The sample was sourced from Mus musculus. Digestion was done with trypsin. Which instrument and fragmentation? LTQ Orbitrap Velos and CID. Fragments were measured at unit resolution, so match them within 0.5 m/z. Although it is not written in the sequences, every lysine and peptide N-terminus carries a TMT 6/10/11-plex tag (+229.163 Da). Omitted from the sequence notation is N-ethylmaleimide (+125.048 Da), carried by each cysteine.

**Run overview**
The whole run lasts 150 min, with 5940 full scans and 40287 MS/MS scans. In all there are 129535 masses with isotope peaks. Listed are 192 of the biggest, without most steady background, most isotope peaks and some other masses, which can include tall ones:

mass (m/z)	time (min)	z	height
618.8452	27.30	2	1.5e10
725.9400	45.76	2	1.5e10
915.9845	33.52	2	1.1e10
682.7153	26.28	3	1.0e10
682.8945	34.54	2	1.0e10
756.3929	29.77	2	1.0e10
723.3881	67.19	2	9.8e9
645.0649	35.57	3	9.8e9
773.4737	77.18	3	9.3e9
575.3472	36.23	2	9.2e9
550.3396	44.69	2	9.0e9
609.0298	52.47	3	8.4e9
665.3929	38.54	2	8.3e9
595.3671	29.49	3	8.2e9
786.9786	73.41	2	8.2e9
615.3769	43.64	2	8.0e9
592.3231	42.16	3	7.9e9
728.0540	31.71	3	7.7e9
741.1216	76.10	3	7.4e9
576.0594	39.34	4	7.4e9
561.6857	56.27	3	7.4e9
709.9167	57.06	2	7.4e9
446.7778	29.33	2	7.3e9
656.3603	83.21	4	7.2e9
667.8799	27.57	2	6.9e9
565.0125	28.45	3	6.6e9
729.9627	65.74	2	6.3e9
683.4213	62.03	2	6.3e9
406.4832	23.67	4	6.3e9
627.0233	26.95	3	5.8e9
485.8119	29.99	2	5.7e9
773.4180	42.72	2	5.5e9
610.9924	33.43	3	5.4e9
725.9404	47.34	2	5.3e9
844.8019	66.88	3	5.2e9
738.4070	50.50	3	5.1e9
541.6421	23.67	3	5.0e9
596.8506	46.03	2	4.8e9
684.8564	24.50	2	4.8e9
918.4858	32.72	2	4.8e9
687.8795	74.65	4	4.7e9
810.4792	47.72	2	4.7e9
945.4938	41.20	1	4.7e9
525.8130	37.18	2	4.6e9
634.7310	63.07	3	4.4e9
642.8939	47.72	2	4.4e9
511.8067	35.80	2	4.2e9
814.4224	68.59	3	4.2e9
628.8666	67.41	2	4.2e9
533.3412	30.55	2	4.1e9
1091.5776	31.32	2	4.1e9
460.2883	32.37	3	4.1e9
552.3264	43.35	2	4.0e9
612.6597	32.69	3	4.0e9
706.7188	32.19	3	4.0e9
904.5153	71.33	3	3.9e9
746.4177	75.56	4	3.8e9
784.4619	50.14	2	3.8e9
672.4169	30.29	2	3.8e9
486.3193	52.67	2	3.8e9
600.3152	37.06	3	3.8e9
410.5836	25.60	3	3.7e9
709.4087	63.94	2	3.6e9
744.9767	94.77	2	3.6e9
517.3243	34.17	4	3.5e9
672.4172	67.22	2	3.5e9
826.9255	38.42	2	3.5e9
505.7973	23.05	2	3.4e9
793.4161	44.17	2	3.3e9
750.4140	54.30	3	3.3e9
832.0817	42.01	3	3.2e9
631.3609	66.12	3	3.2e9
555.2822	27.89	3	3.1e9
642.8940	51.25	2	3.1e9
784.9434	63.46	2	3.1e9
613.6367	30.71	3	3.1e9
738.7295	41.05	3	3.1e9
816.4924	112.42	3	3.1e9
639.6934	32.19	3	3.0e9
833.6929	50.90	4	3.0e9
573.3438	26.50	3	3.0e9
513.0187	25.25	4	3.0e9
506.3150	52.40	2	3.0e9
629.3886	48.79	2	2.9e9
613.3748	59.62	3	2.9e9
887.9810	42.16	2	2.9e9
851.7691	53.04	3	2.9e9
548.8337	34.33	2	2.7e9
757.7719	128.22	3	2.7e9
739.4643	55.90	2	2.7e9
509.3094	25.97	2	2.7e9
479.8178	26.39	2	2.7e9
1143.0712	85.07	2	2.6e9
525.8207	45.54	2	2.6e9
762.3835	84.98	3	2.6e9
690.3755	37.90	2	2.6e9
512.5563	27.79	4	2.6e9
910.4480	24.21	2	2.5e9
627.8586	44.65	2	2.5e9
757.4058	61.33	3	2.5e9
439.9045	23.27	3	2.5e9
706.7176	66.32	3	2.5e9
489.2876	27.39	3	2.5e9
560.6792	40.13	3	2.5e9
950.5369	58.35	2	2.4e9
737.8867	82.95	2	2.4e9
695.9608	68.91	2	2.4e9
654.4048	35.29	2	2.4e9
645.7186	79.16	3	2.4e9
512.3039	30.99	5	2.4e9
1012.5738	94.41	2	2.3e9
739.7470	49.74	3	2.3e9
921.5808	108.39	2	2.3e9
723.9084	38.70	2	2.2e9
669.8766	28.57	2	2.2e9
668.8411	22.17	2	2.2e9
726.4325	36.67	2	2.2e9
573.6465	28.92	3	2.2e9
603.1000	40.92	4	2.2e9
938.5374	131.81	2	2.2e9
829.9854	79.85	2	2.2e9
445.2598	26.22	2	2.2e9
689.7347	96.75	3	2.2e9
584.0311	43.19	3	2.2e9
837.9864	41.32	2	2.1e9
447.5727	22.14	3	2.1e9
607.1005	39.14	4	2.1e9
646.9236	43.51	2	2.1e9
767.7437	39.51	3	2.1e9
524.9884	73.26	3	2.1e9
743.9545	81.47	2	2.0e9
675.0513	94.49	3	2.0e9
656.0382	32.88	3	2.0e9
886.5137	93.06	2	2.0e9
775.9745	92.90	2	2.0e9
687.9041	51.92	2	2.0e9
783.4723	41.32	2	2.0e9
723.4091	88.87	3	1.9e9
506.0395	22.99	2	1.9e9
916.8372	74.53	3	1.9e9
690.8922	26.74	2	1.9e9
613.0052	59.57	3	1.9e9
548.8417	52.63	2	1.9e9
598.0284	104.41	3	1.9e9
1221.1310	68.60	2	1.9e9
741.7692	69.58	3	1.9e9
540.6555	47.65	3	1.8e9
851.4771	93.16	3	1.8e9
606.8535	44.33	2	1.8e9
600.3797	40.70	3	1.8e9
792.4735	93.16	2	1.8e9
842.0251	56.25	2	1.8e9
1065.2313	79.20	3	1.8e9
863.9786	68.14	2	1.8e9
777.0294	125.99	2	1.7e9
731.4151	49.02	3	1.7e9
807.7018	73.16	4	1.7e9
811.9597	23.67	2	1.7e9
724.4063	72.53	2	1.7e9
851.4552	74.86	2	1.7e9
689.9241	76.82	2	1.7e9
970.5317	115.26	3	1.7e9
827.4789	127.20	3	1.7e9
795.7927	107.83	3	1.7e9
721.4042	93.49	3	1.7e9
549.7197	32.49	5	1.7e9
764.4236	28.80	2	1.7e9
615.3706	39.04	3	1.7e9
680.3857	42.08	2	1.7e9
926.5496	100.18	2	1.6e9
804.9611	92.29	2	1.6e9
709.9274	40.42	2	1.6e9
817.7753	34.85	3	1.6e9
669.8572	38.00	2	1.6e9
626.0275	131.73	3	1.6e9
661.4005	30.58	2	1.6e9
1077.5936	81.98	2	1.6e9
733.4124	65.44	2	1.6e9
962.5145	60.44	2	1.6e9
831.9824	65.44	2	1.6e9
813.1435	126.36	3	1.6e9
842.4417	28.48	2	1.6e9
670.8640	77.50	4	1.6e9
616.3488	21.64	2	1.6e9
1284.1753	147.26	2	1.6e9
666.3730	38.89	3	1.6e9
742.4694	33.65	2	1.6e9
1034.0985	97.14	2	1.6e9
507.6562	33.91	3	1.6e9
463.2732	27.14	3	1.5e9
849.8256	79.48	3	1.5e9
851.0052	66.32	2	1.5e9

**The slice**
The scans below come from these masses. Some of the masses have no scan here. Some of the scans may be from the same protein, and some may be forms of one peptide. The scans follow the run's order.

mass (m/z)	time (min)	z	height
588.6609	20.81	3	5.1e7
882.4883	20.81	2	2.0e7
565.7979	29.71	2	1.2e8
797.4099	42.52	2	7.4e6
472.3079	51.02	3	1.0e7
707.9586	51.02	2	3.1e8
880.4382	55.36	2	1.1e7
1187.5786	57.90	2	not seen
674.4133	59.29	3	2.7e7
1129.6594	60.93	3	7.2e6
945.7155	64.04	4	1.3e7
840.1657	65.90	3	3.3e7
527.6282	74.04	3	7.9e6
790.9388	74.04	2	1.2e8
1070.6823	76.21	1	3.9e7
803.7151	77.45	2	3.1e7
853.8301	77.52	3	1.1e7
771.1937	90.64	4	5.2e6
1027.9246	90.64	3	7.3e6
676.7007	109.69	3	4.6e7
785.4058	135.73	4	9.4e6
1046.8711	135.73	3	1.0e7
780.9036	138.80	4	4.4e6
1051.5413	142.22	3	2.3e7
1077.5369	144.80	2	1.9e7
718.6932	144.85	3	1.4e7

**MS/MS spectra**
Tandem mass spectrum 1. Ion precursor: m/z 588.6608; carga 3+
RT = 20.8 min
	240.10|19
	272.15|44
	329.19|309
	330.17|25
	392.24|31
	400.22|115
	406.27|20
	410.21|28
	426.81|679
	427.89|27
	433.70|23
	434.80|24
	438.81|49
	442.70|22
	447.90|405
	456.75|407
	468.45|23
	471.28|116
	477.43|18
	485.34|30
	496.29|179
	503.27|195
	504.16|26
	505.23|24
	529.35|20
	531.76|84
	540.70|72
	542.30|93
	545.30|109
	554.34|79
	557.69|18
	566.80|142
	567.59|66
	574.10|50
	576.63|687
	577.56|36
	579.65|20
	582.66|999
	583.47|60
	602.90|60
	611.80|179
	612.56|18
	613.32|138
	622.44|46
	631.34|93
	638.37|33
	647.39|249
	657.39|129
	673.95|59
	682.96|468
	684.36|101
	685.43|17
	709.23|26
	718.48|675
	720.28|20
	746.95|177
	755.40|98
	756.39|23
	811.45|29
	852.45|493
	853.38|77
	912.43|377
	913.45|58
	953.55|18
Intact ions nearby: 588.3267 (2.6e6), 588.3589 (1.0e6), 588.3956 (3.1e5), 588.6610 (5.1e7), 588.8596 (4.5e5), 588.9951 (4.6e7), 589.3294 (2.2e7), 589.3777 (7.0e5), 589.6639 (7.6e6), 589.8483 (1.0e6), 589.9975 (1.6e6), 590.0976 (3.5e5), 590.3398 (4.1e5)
Assignment: TATPGPGTPAAAAAAGPR (99%)
Assignments:
272.15	y(2)
329.19	y(3)
400.22	y(4)
426.81	y(10)(2+)
456.75	b(8)(2+)
471.28	y(5)
485.34	b(3)-H2O
496.29	b(9)-H2O(2+)
503.27	b(3)
504.16	b(3) M+1
531.76	b(10)-H2O(2+)
542.30	y(6)
545.30	y(13)-H2O(2+)
554.34	y(13)(2+)
576.63	b(11)(2+)
611.80	b(12)(2+)
613.32	y(7)
631.34	y(15)(2+)
638.37	b(13)-H2O(2+)
647.39	b(13)(2+)
657.39	b(5)
682.96	b(14)(2+)
684.36	y(8)
685.43	y(8) M+1
718.48	b(15)(2+)
746.95	b(16)(2+)
755.40	y(9)
756.39	y(9) M+1
811.45	b(7)
852.45	y(10)
853.38	y(10) M+1
912.43	b(8)
913.45	b(8) M+1
953.55	y(11)

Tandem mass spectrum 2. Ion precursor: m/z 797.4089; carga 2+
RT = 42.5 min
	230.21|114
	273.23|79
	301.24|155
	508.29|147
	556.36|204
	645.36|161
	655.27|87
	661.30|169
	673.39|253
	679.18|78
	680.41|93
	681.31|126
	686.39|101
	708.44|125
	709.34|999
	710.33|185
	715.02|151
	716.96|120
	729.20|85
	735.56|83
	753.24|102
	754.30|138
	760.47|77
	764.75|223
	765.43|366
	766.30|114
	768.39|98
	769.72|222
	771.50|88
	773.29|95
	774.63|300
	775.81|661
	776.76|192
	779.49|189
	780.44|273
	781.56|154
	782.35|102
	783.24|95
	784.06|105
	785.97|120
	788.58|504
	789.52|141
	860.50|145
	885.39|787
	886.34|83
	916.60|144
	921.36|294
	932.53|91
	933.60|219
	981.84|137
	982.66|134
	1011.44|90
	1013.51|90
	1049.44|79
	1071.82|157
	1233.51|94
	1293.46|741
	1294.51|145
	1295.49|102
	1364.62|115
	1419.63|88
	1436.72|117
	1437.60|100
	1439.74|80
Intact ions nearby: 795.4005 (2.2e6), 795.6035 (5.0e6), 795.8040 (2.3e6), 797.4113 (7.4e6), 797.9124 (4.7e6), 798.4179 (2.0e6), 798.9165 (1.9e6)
Assignment: APFQPDGAYGWR (99%)
Assignments:
273.23	a(1)
301.24	b(1)
645.36	a(4)
655.27	b(4)-H2O
673.39	b(4)
709.34	y(6)
710.33	y(6) M+1
788.58	prec-H2O(2+)
885.39	b(6)
886.34	b(6) M+1
921.36	y(8)
1013.51	b(8)
1049.44	y(9)
1233.51	b(10)
1293.46	y(11)
1294.51	y(11) M+1
1419.63	b(11)

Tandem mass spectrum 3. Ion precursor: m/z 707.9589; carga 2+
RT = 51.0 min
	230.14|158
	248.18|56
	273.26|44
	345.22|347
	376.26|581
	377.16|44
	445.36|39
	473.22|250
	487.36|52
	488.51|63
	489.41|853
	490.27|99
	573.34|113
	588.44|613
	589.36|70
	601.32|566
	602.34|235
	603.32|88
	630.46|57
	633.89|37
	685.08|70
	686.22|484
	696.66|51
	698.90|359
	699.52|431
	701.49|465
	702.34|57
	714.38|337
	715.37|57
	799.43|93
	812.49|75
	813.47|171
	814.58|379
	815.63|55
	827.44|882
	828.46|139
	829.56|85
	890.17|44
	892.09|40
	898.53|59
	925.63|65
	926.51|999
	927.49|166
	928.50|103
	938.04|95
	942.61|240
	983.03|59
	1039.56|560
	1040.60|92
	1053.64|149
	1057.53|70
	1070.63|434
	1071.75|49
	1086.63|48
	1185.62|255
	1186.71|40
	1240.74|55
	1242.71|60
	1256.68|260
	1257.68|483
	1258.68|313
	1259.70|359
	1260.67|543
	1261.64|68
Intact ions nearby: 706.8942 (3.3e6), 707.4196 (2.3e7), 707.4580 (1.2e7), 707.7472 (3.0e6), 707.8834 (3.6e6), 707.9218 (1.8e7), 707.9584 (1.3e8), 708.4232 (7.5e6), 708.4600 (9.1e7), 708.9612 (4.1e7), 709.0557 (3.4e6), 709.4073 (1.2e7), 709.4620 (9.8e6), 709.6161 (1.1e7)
Assignment: DQQLLVLK (99%)
Assignments:
345.22	b(1)
376.26	y(1)
377.16	y(1) M+1
445.36	a(2)
473.22	b(2)
489.41	y(2)
490.27	y(2) M+1
573.34	a(3)
588.44	y(3)
589.36	y(3) M+1
601.32	b(3)
602.34	b(3) M+1
698.90	prec-H2O(2+)
701.49	y(4)
702.34	y(4) M+1
714.38	b(4)
715.37	b(4) M+1
799.43	a(5)
814.58	y(5)
815.63	y(5) M+1
827.44	b(5)
828.46	b(5) M+1
898.53	a(6)
925.63	y(6)-NH3
926.51	b(6)
927.49	b(6) M+1
942.61	y(6)
1039.56	b(7)
1040.60	b(7) M+1
1053.64	y(7)-NH3
1070.63	y(7)
1071.75	y(7) M+1

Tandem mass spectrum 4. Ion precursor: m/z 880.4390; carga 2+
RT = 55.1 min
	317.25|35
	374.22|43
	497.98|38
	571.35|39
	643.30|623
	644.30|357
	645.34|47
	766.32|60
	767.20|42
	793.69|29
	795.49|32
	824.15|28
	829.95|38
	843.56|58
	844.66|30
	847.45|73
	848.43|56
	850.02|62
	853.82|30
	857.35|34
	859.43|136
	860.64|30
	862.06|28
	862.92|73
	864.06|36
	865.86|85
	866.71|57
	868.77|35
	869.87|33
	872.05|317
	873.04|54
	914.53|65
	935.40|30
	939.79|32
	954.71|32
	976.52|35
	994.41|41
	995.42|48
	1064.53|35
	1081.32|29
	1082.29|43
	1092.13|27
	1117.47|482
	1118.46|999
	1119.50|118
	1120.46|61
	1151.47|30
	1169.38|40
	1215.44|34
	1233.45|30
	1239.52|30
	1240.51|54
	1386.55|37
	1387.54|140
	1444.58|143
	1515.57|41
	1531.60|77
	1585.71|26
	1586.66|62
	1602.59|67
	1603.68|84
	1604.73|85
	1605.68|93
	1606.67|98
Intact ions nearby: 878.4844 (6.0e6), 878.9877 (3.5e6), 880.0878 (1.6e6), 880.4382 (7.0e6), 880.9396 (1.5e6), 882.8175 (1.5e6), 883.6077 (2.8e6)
Assignment: SGPGDGFFSSAFQAR (99%)
Assignments:
317.25	b(1)
643.30	b(5)
766.32	y(7)
847.45	b(7)
976.52	b(8)-H2O
994.41	b(8)
1081.32	b(9)
1117.47	y(10)
1215.44	y(11)-NH3
1239.52	b(11)
1585.71	b(14)

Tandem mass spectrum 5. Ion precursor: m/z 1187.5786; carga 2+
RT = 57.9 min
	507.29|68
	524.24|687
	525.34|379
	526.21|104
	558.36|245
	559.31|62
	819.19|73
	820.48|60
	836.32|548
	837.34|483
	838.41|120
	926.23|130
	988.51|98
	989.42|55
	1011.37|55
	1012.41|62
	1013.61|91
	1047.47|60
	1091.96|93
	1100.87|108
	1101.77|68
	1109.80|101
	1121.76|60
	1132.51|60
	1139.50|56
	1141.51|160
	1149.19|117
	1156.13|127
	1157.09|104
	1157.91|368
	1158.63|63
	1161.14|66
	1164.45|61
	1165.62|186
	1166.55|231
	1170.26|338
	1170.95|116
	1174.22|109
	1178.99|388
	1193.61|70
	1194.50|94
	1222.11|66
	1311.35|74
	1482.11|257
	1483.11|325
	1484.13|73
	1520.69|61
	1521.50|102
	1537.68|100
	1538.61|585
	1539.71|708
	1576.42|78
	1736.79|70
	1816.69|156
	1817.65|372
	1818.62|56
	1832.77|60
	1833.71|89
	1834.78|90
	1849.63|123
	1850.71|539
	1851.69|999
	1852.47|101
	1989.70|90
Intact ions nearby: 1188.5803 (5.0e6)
Assignment: RGDYDN(deam)LEGLSWVDYGER (30%); or other (70%)
Assignments:
507.29	y(4)-NH3
524.24	y(4)
558.36	b(3)
559.31	b(3) M+1
819.19	b(5)-NH3
836.32	b(5)
1011.37	y(8)
1047.47	b(7)-NH3
1164.45	y(10)-NH3
1165.62	a(8)
1193.61	b(8)
1520.69	y(13)-H2O
1521.50	y(13)-NH3
1538.61	y(13)
1816.69	y(15)
1832.77	b(14)-H2O
1833.71	b(14)-NH3
1834.78	b(14)-NH3 M+1
1850.71	b(14)

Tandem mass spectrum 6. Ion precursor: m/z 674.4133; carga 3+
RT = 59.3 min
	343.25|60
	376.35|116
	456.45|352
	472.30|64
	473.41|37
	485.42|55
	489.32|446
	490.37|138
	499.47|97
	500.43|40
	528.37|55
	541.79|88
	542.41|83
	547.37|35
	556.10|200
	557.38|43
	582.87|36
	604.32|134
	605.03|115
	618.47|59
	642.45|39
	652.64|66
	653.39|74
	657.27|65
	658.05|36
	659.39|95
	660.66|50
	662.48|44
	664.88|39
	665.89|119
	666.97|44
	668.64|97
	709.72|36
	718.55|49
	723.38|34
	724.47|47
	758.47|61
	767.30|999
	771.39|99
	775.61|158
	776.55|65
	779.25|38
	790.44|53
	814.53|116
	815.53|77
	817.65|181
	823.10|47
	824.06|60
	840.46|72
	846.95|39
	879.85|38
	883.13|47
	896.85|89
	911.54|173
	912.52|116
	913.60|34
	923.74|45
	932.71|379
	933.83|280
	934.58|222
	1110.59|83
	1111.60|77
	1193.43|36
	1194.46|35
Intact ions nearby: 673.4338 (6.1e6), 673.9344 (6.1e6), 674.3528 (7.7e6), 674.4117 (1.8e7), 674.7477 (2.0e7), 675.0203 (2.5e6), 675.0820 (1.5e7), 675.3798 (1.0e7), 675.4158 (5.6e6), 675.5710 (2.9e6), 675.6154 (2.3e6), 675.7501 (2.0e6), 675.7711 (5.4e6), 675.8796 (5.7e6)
Assignment: IEGRPGASLPPLN(deam)LK (98%)
Assignments:
343.25	b(1)
376.35	y(1)
489.32	y(2)
490.37	y(2) M+1
499.47	b(8)(2+)
556.10	b(9)(2+) or y(8)(2+)
604.32	y(3)
767.30	b(13)(2+)
775.61	y(13)(2+)
814.53	y(5)
815.53	y(5) M+1
911.54	y(6)
912.52	y(6) M+1
1110.59	b(9)

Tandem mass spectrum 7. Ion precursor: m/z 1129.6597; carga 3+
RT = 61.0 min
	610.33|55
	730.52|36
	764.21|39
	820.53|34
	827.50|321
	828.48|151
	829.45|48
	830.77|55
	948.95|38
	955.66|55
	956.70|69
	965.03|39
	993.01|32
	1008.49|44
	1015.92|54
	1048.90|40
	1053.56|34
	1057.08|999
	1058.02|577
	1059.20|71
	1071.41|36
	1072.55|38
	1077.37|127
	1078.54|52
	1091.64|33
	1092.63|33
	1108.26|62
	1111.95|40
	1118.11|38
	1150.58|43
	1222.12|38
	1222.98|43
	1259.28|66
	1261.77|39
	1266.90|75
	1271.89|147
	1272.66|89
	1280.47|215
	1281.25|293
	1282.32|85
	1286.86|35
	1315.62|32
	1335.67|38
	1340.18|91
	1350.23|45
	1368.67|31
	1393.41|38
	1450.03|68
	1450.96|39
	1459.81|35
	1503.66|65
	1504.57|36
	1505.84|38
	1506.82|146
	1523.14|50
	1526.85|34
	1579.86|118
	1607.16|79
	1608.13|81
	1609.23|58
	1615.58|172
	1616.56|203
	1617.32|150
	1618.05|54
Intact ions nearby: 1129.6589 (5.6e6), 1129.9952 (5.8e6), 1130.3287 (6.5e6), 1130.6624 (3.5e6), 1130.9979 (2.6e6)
Assignment: LKENINCQLSNSSSTKPGALLK (99%)
Assignments:
827.50	y(6)
828.48	y(6) M+1
1271.89	b(16)-H2O(2+)
1393.41	b(19)(2+)
1450.03	b(20)(2+)
1459.81	y(10)
1506.82	b(21)(2+)
1523.14	y(21)(2+)
1526.85	b(8)

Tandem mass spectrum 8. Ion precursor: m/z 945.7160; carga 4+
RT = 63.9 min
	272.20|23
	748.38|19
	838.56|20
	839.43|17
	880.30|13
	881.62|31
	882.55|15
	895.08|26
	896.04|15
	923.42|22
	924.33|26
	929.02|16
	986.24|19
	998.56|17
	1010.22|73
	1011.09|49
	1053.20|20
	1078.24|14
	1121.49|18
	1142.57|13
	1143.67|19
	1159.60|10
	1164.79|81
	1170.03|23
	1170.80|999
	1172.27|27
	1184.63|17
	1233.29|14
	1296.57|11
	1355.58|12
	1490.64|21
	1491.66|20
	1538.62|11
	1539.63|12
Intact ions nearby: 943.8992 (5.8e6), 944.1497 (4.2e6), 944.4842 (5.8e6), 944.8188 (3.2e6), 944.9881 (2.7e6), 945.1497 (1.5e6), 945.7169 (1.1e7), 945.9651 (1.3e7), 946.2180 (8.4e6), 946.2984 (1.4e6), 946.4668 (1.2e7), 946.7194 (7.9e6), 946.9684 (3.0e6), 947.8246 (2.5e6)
Assignment: VELCAQGSPDLAHLDDGPYEAGGEKEQDPR (90%)
Assignments:
272.20	y(2)
881.62	y(14)(2+)
895.08	b(14)(2+)
998.56	b(6)
1010.22	b(16)(2+)
1053.20	y(17)(2+)
1164.79	b(28)-NH3(3+)

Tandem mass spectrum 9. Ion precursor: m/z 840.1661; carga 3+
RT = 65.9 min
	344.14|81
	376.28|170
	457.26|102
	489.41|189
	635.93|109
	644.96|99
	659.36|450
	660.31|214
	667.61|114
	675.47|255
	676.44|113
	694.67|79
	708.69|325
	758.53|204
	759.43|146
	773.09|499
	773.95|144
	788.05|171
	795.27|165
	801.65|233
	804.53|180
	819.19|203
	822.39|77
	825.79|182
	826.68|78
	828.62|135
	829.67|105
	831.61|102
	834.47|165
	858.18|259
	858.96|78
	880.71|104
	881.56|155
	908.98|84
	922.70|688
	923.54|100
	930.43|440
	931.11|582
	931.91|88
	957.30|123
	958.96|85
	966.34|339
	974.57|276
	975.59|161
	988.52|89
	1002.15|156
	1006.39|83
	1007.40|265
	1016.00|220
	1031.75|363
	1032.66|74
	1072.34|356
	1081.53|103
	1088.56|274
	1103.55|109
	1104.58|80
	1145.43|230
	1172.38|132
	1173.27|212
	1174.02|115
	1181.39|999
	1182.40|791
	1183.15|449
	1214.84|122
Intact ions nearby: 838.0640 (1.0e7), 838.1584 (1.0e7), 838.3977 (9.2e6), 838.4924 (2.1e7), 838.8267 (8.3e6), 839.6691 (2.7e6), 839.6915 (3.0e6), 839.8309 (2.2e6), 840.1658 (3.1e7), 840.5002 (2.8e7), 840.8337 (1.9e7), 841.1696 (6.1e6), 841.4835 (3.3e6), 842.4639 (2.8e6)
Assignment: NLSDVATKQEGLESVLK (99%)
Assignments:
344.14	b(1)
376.28	y(1)
457.26	b(2)
489.41	y(2)
659.36	b(4)
660.31	b(4) M+1
675.47	y(4)
676.44	y(4) M+1
708.69	b(9)(2+)
758.53	b(5)
773.09	b(10)(2+)
795.27	y(10)(2+)
801.65	b(11)(2+)
804.53	y(5)
834.47	prec-H2O(3+)
858.18	b(12)(2+)
922.70	b(13)(2+)
930.43	b(7) or y(13)(2+)
966.34	b(14)(2+)
974.57	y(7)
975.59	y(7) M+1
1031.75	y(15)(2+)
1072.34	b(16)(2+)
1103.55	y(8)
1104.58	y(8) M+1

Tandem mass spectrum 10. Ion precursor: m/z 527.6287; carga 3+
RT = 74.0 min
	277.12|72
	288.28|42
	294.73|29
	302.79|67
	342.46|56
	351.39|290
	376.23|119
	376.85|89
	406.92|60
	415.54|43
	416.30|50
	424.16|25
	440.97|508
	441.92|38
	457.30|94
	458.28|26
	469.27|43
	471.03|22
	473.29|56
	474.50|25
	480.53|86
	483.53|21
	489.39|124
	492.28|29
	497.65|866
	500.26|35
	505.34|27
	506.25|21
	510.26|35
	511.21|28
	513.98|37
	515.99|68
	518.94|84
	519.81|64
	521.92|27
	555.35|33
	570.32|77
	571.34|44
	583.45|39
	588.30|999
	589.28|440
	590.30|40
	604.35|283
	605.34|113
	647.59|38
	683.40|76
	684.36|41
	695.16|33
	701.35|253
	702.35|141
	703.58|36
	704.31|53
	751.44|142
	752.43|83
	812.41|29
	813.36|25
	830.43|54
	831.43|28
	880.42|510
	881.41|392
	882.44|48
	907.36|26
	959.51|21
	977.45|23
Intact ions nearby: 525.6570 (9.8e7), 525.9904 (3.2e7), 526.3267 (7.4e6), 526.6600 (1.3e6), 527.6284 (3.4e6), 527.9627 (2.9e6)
Assignment: QVFFELN(deam)GQLR (90%)
Assignments:
288.28	y(2)
294.73	y(5)(2+)
351.39	y(6)(2+)
376.23	b(4)(2+)
416.30	y(3)
440.97	b(5)(2+)
457.30	b(2)
458.28	b(2) M+1
473.29	y(4)
489.39	y(8)(2+)
497.65	b(6)(2+)
588.30	y(5)
589.28	y(5) M+1
604.35	b(3)
605.34	b(3) M+1
701.35	y(6)
702.35	y(6) M+1
751.44	b(4)
752.43	b(4) M+1
830.43	y(7)
831.43	y(7) M+1
880.42	b(5)
977.45	y(8)

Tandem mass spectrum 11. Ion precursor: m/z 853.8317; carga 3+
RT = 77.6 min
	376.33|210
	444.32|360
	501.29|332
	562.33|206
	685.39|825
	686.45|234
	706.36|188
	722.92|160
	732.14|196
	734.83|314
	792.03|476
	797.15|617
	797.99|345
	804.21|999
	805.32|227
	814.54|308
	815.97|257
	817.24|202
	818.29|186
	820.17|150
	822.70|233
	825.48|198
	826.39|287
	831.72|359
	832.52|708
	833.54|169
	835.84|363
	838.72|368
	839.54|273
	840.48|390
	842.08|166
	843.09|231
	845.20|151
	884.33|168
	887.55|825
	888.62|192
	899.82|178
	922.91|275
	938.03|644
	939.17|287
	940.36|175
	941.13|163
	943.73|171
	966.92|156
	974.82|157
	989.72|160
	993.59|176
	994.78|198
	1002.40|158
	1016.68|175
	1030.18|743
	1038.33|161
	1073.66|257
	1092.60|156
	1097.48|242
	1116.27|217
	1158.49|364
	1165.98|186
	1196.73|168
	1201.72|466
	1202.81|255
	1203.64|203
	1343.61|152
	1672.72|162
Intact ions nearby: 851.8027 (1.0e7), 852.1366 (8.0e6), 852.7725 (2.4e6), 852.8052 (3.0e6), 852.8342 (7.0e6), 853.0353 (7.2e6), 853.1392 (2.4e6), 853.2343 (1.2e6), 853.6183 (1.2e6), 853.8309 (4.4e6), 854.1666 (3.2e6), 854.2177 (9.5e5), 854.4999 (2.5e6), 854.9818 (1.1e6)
Assignment: VGDAIPSVEVFE(me)GEPGKK (85%); or other (15%)
Assignments:
376.33	y(1)
444.32	y(4)(2+)
501.29	b(3)
685.39	b(5)
686.45	b(5) M+1
722.92	y(9)-H2O(2+)
732.14	y(9)(2+)
734.83	b(12)-H2O(2+)
887.55	y(4)
888.62	y(4) M+1
938.03	y(13)(2+)
994.78	y(14)(2+)
1016.68	y(5)
1030.18	y(15)(2+)
1073.66	y(6)
1092.60	b(17)(2+)
1097.48	b(9)
1116.27	y(17)(2+)
1196.73	b(10)
1343.61	b(11)
1672.72	b(14)

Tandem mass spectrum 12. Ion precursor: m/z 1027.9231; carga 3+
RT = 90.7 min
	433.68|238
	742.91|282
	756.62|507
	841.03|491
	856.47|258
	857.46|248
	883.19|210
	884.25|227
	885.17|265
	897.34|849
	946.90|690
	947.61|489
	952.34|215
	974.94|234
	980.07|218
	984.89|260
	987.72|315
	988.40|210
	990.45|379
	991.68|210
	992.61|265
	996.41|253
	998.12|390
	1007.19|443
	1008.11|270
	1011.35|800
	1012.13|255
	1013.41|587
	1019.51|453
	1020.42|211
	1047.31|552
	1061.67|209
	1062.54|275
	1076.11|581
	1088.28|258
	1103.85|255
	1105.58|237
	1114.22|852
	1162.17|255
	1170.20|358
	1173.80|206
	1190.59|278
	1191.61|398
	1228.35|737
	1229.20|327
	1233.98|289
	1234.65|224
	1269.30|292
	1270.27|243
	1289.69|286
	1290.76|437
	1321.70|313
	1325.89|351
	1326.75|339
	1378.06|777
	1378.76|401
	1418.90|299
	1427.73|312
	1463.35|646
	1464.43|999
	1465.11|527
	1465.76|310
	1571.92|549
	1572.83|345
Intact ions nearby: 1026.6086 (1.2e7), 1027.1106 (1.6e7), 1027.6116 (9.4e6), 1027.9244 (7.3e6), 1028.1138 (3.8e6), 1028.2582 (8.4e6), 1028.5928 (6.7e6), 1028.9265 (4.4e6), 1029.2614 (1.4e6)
Assignment: VLSVCPSNKPAIVEAGGMQALGK (90%)
Assignments:
742.91	y(18)(3+)
756.62	b(9)(2+)
856.47	b(5)
897.34	b(12)(2+)
946.90	b(13)(2+)
990.45	y(8)
1011.35	b(14)(2+)
1061.67	y(9)
1103.85	b(17)(2+)
1190.59	y(10)
1289.69	y(11)

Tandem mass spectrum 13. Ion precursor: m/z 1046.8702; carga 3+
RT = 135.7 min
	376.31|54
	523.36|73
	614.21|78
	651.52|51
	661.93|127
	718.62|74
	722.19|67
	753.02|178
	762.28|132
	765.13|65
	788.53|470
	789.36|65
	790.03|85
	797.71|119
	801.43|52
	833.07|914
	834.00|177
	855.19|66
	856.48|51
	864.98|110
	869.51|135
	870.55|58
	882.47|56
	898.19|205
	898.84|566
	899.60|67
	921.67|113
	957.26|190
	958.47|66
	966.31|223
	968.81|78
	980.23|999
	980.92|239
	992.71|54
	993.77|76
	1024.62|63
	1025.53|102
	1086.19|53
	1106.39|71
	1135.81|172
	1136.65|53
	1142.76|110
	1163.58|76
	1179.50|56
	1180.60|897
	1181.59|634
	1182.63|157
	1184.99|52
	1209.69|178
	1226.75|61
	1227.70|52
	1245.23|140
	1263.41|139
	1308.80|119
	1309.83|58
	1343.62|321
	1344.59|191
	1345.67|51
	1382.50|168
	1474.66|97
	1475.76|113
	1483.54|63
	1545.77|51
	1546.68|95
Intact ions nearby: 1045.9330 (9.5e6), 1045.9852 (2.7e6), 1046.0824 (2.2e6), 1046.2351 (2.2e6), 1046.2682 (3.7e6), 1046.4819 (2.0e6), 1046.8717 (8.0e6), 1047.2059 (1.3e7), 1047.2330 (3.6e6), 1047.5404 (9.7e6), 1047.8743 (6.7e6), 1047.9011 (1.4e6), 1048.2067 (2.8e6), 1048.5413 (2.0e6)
Assignment: HGEEVTPEDVLSAAMYPDVFAQFK (99%)
Assignments:
376.31	y(1)
523.36	y(2)
651.52	y(3)
661.93	b(10)(2+)
718.62	b(11)(2+)
753.02	b(12)-H2O(2+)
762.28	b(12)(2+)
788.53	b(13)-H2O(2+)
797.71	b(13)(2+)
833.07	b(14)(2+)
869.51	y(5)
870.55	y(5) M+1
882.47	b(6)
898.84	b(15)(2+)
980.23	b(16)(2+)
1086.19	b(18)(2+)
1135.81	b(19)(2+)
1163.58	y(8)-NH3
1179.50	y(19)(2+)
1180.60	y(8)
1181.59	y(8) M+1
1308.80	b(22)(2+)
1343.62	y(9)
1344.59	y(9) M+1
1382.50	b(23)(2+)
1474.66	y(10)
1545.77	y(11)

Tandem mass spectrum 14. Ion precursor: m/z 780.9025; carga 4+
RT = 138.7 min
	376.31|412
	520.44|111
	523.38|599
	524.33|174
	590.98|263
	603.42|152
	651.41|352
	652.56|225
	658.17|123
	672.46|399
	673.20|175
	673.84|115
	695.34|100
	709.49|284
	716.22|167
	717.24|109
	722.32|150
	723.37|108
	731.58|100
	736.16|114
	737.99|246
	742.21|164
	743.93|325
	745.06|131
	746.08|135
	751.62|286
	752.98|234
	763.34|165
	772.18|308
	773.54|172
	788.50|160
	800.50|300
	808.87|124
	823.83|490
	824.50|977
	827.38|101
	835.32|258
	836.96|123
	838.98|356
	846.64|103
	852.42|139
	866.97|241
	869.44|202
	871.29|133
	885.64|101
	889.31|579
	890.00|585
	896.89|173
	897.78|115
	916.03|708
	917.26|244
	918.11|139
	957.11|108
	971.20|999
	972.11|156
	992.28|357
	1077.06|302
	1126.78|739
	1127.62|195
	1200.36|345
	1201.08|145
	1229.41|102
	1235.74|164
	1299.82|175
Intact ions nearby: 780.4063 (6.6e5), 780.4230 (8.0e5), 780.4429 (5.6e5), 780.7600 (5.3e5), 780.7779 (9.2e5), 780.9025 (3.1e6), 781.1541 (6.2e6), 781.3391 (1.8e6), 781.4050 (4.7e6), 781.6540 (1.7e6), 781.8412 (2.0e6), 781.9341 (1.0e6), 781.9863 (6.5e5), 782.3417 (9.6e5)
Assignment: HGE(-h2o)EVTPEDVLSAAMYPDVFAQFK (25%); or HGEE(-h2o)VTPEDVLSAAMYPDVFAQFK (25%); or HGEEVT(-h2o)PEDVLSAAMYPDVFAQFK (15%); or HGEEVTPED(-h2o)VLSAAMYPDVFAQFK (10%); or other (25%)
The peaks do not settle the modification site.
Assignments, assuming the first:
376.31	y(1)
523.38	y(2)
524.33	y(2) M+1
590.98	y(8)(2+)
603.42	b(9)(2+)
651.41	y(3)
672.46	y(9)(2+)
709.49	b(11)(2+)
722.32	y(4)
737.99	y(10)(2+)
743.93	b(12)-H2O(2+)
752.98	b(12)(2+)
763.34	b(5)
773.54	y(11)(2+)
788.50	b(13)(2+)
808.87	y(12)(2+)
823.83	b(14)(2+)
852.42	y(13)(2+) or y(5)-NH3
869.44	y(5)
889.31	b(15)(2+)
971.20	b(16)(2+)
1077.06	b(18)(2+)
1126.78	b(19)(2+)
1200.36	b(20)(2+)
1229.41	y(20)(2+)
1235.74	b(21)(2+)
1299.82	b(22)(2+)

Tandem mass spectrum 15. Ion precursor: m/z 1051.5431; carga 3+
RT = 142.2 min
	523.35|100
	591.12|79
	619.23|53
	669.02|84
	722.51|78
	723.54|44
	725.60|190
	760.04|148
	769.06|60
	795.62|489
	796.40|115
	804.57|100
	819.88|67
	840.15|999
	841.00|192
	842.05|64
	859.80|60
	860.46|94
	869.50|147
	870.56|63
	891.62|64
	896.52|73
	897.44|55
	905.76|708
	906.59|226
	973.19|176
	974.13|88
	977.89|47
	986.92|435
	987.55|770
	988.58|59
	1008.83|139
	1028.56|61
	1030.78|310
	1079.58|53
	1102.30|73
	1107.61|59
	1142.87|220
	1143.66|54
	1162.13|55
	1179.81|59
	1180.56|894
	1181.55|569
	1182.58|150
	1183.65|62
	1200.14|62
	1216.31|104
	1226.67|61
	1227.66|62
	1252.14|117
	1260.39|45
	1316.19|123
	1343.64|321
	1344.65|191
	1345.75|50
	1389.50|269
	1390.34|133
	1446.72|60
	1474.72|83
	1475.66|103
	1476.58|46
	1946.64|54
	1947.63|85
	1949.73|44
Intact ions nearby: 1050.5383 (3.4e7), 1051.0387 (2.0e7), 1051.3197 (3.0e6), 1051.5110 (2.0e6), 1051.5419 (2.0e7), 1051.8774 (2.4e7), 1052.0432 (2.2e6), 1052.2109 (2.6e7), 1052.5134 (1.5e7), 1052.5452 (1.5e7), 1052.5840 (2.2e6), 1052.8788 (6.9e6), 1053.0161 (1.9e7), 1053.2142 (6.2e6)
Assignment: HGE(me)EVTPEDVLSAAMYPDVFAQFK (40%); or HGEE(me)VTPEDVLSAAMYPDVFAQFK (40%); or other (20%)
The peaks do not settle the modification site.
Assignments, assuming the first:
523.35	y(2)
591.12	y(8)(2+)
619.23	b(9)(2+)
669.02	b(10)(2+)
722.51	y(4)
723.54	y(4) M+1
725.60	b(11)(2+)
760.04	b(12)-H2O(2+)
769.06	b(12)(2+)
795.62	b(13)-H2O(2+) or b(5)
804.57	b(13)(2+)
840.15	b(14)(2+)
869.50	y(5)
870.56	y(5) M+1
896.52	b(6)
905.76	b(15)(2+)
977.89	b(16)-H2O(2+)
986.92	b(16)(2+)
1142.87	b(19)(2+)
1179.81	y(19)(2+)
1180.56	y(8)
1181.55	y(8) M+1
1216.31	b(20)(2+)
1343.64	y(9)
1344.65	y(9) M+1
1389.50	b(23)(2+)
1474.72	y(10)

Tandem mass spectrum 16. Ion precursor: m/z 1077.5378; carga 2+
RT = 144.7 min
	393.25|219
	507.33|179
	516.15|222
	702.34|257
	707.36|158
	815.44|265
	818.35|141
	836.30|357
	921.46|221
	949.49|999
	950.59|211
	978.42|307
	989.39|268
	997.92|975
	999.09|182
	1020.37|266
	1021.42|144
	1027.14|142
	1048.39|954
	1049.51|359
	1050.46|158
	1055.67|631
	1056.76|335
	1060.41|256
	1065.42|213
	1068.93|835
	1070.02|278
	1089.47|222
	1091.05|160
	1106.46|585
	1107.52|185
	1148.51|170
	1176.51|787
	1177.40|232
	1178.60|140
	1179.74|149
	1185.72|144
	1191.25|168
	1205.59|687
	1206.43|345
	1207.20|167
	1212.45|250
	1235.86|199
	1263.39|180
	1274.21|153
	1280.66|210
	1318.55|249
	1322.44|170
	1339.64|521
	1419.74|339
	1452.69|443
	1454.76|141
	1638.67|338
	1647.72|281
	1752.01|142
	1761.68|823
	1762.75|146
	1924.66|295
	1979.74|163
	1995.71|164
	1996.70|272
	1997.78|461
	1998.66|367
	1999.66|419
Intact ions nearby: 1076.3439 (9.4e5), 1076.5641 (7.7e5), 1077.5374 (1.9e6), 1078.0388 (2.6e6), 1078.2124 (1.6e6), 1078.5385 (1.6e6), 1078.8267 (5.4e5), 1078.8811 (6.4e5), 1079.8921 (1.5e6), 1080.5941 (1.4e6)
Assignment: YNCTIVQYIGELCR (99%)
Assignments:
393.25	b(1)
507.33	b(2)
516.15	y(3)
702.34	y(5)
707.36	a(3)
815.44	y(6)
818.35	b(4)-H2O
836.30	b(4)
921.46	a(5)
949.49	b(5)
950.59	b(5) M+1
978.42	y(7)
1048.39	b(6)
1049.51	b(6) M+1
1068.93	prec-H2O(2+)
1089.47	y(8)-NH3
1106.46	y(8)
1107.52	y(8) M+1
1148.51	a(7)
1176.51	b(7)
1177.40	b(7) M+1
1205.59	y(9)
1206.43	y(9) M+1
1318.55	y(10)
1339.64	b(8)
1419.74	y(11)
1452.69	b(9)
1638.67	b(11)
1647.72	y(12)
1761.68	y(13)
1762.75	y(13) M+1
1979.74	b(13)

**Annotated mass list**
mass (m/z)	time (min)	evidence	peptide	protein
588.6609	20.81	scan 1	TATPGPGTPAAAAAAGPR	Lpgat1
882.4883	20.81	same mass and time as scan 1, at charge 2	TATPGPGTPAAAAAAGPR	Lpgat1
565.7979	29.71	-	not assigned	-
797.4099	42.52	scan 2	APFQPDGAYGWR	Trim14
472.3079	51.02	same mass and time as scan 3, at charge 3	DQQLLVLK	Lpgat1
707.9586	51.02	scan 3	DQQLLVLK	Lpgat1
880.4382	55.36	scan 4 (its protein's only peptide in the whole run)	SGPGDGFFSSAFQAR	Pomt2 (rests on one peptide)
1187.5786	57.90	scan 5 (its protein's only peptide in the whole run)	RGDYDN(deam)LEGLSWVDYGER (only a guess)	Slc12a4, if the peptide is right (rests on one peptide)
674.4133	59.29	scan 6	IEGRPGASLPPLN(deam)LK	Pc
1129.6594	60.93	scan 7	LKENINCQLSNSSSTKPGALLK	Trim14
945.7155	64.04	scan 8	VELCAQGSPDLAHLDDGPYEAGGEKEQDPR	Itga7
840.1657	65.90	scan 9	NLSDVATKQEGLESVLK	Jup
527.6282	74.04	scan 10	QVFFELN(deam)GQLR	Pc
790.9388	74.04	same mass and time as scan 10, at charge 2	QVFFELN(deam)GQLR	Pc
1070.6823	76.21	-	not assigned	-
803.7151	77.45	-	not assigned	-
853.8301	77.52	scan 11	VGDAIPSVEVFE(me)GEPGKK	Prdx5
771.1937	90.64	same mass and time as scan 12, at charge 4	VLSVCPSNKPAIVEAGGMQALGK	Jup
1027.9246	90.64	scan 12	VLSVCPSNKPAIVEAGGMQALGK	Jup
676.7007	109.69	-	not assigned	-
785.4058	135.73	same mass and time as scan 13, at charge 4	HGEEVTPEDVLSAAMYPDVFAQFK	Pc
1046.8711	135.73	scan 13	HGEEVTPEDVLSAAMYPDVFAQFK	Pc
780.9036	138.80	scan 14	HGE(-h2o)EVTPEDVLSAAMYPDVFAQFK (only a guess)	Pc, if the peptide is right
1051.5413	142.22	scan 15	HGE(me)EVTPEDVLSAAMYPDVFAQFK (only a guess)	Pc, if the peptide is right
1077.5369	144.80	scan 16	YNCTIVQYIGELCR	Slc27a4
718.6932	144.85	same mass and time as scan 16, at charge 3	YNCTIVQYIGELCR	Slc27a4

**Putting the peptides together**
- Scans 1 and 3: 2 peptides of MKIAA0205 protein (Lpgat1, Q6A0A4). These scans cover residues 22-39 and 216-223 of its 429 residues.
- Scans 2 and 7: 2 peptides of Tripartite motif-containing protein 14 (Trim14, Q8BVW3). These scans cover residues 10-21 and 229-250 of its 440 residues.
- Scans 6, 10 and 13: 3 peptides of Pyruvate carboxylase, mitochondrial (Pc, Q05920). These scans cover residues 974-988, 998-1021 and 1075-1085 of its 1178 residues. Scans 14 and 15 may belong here too.
- Scans 9 and 12: 2 peptides of Junction plakoglobin (Jup, Q02257). These scans cover residues 337-359 and 378-394 of its 745 residues.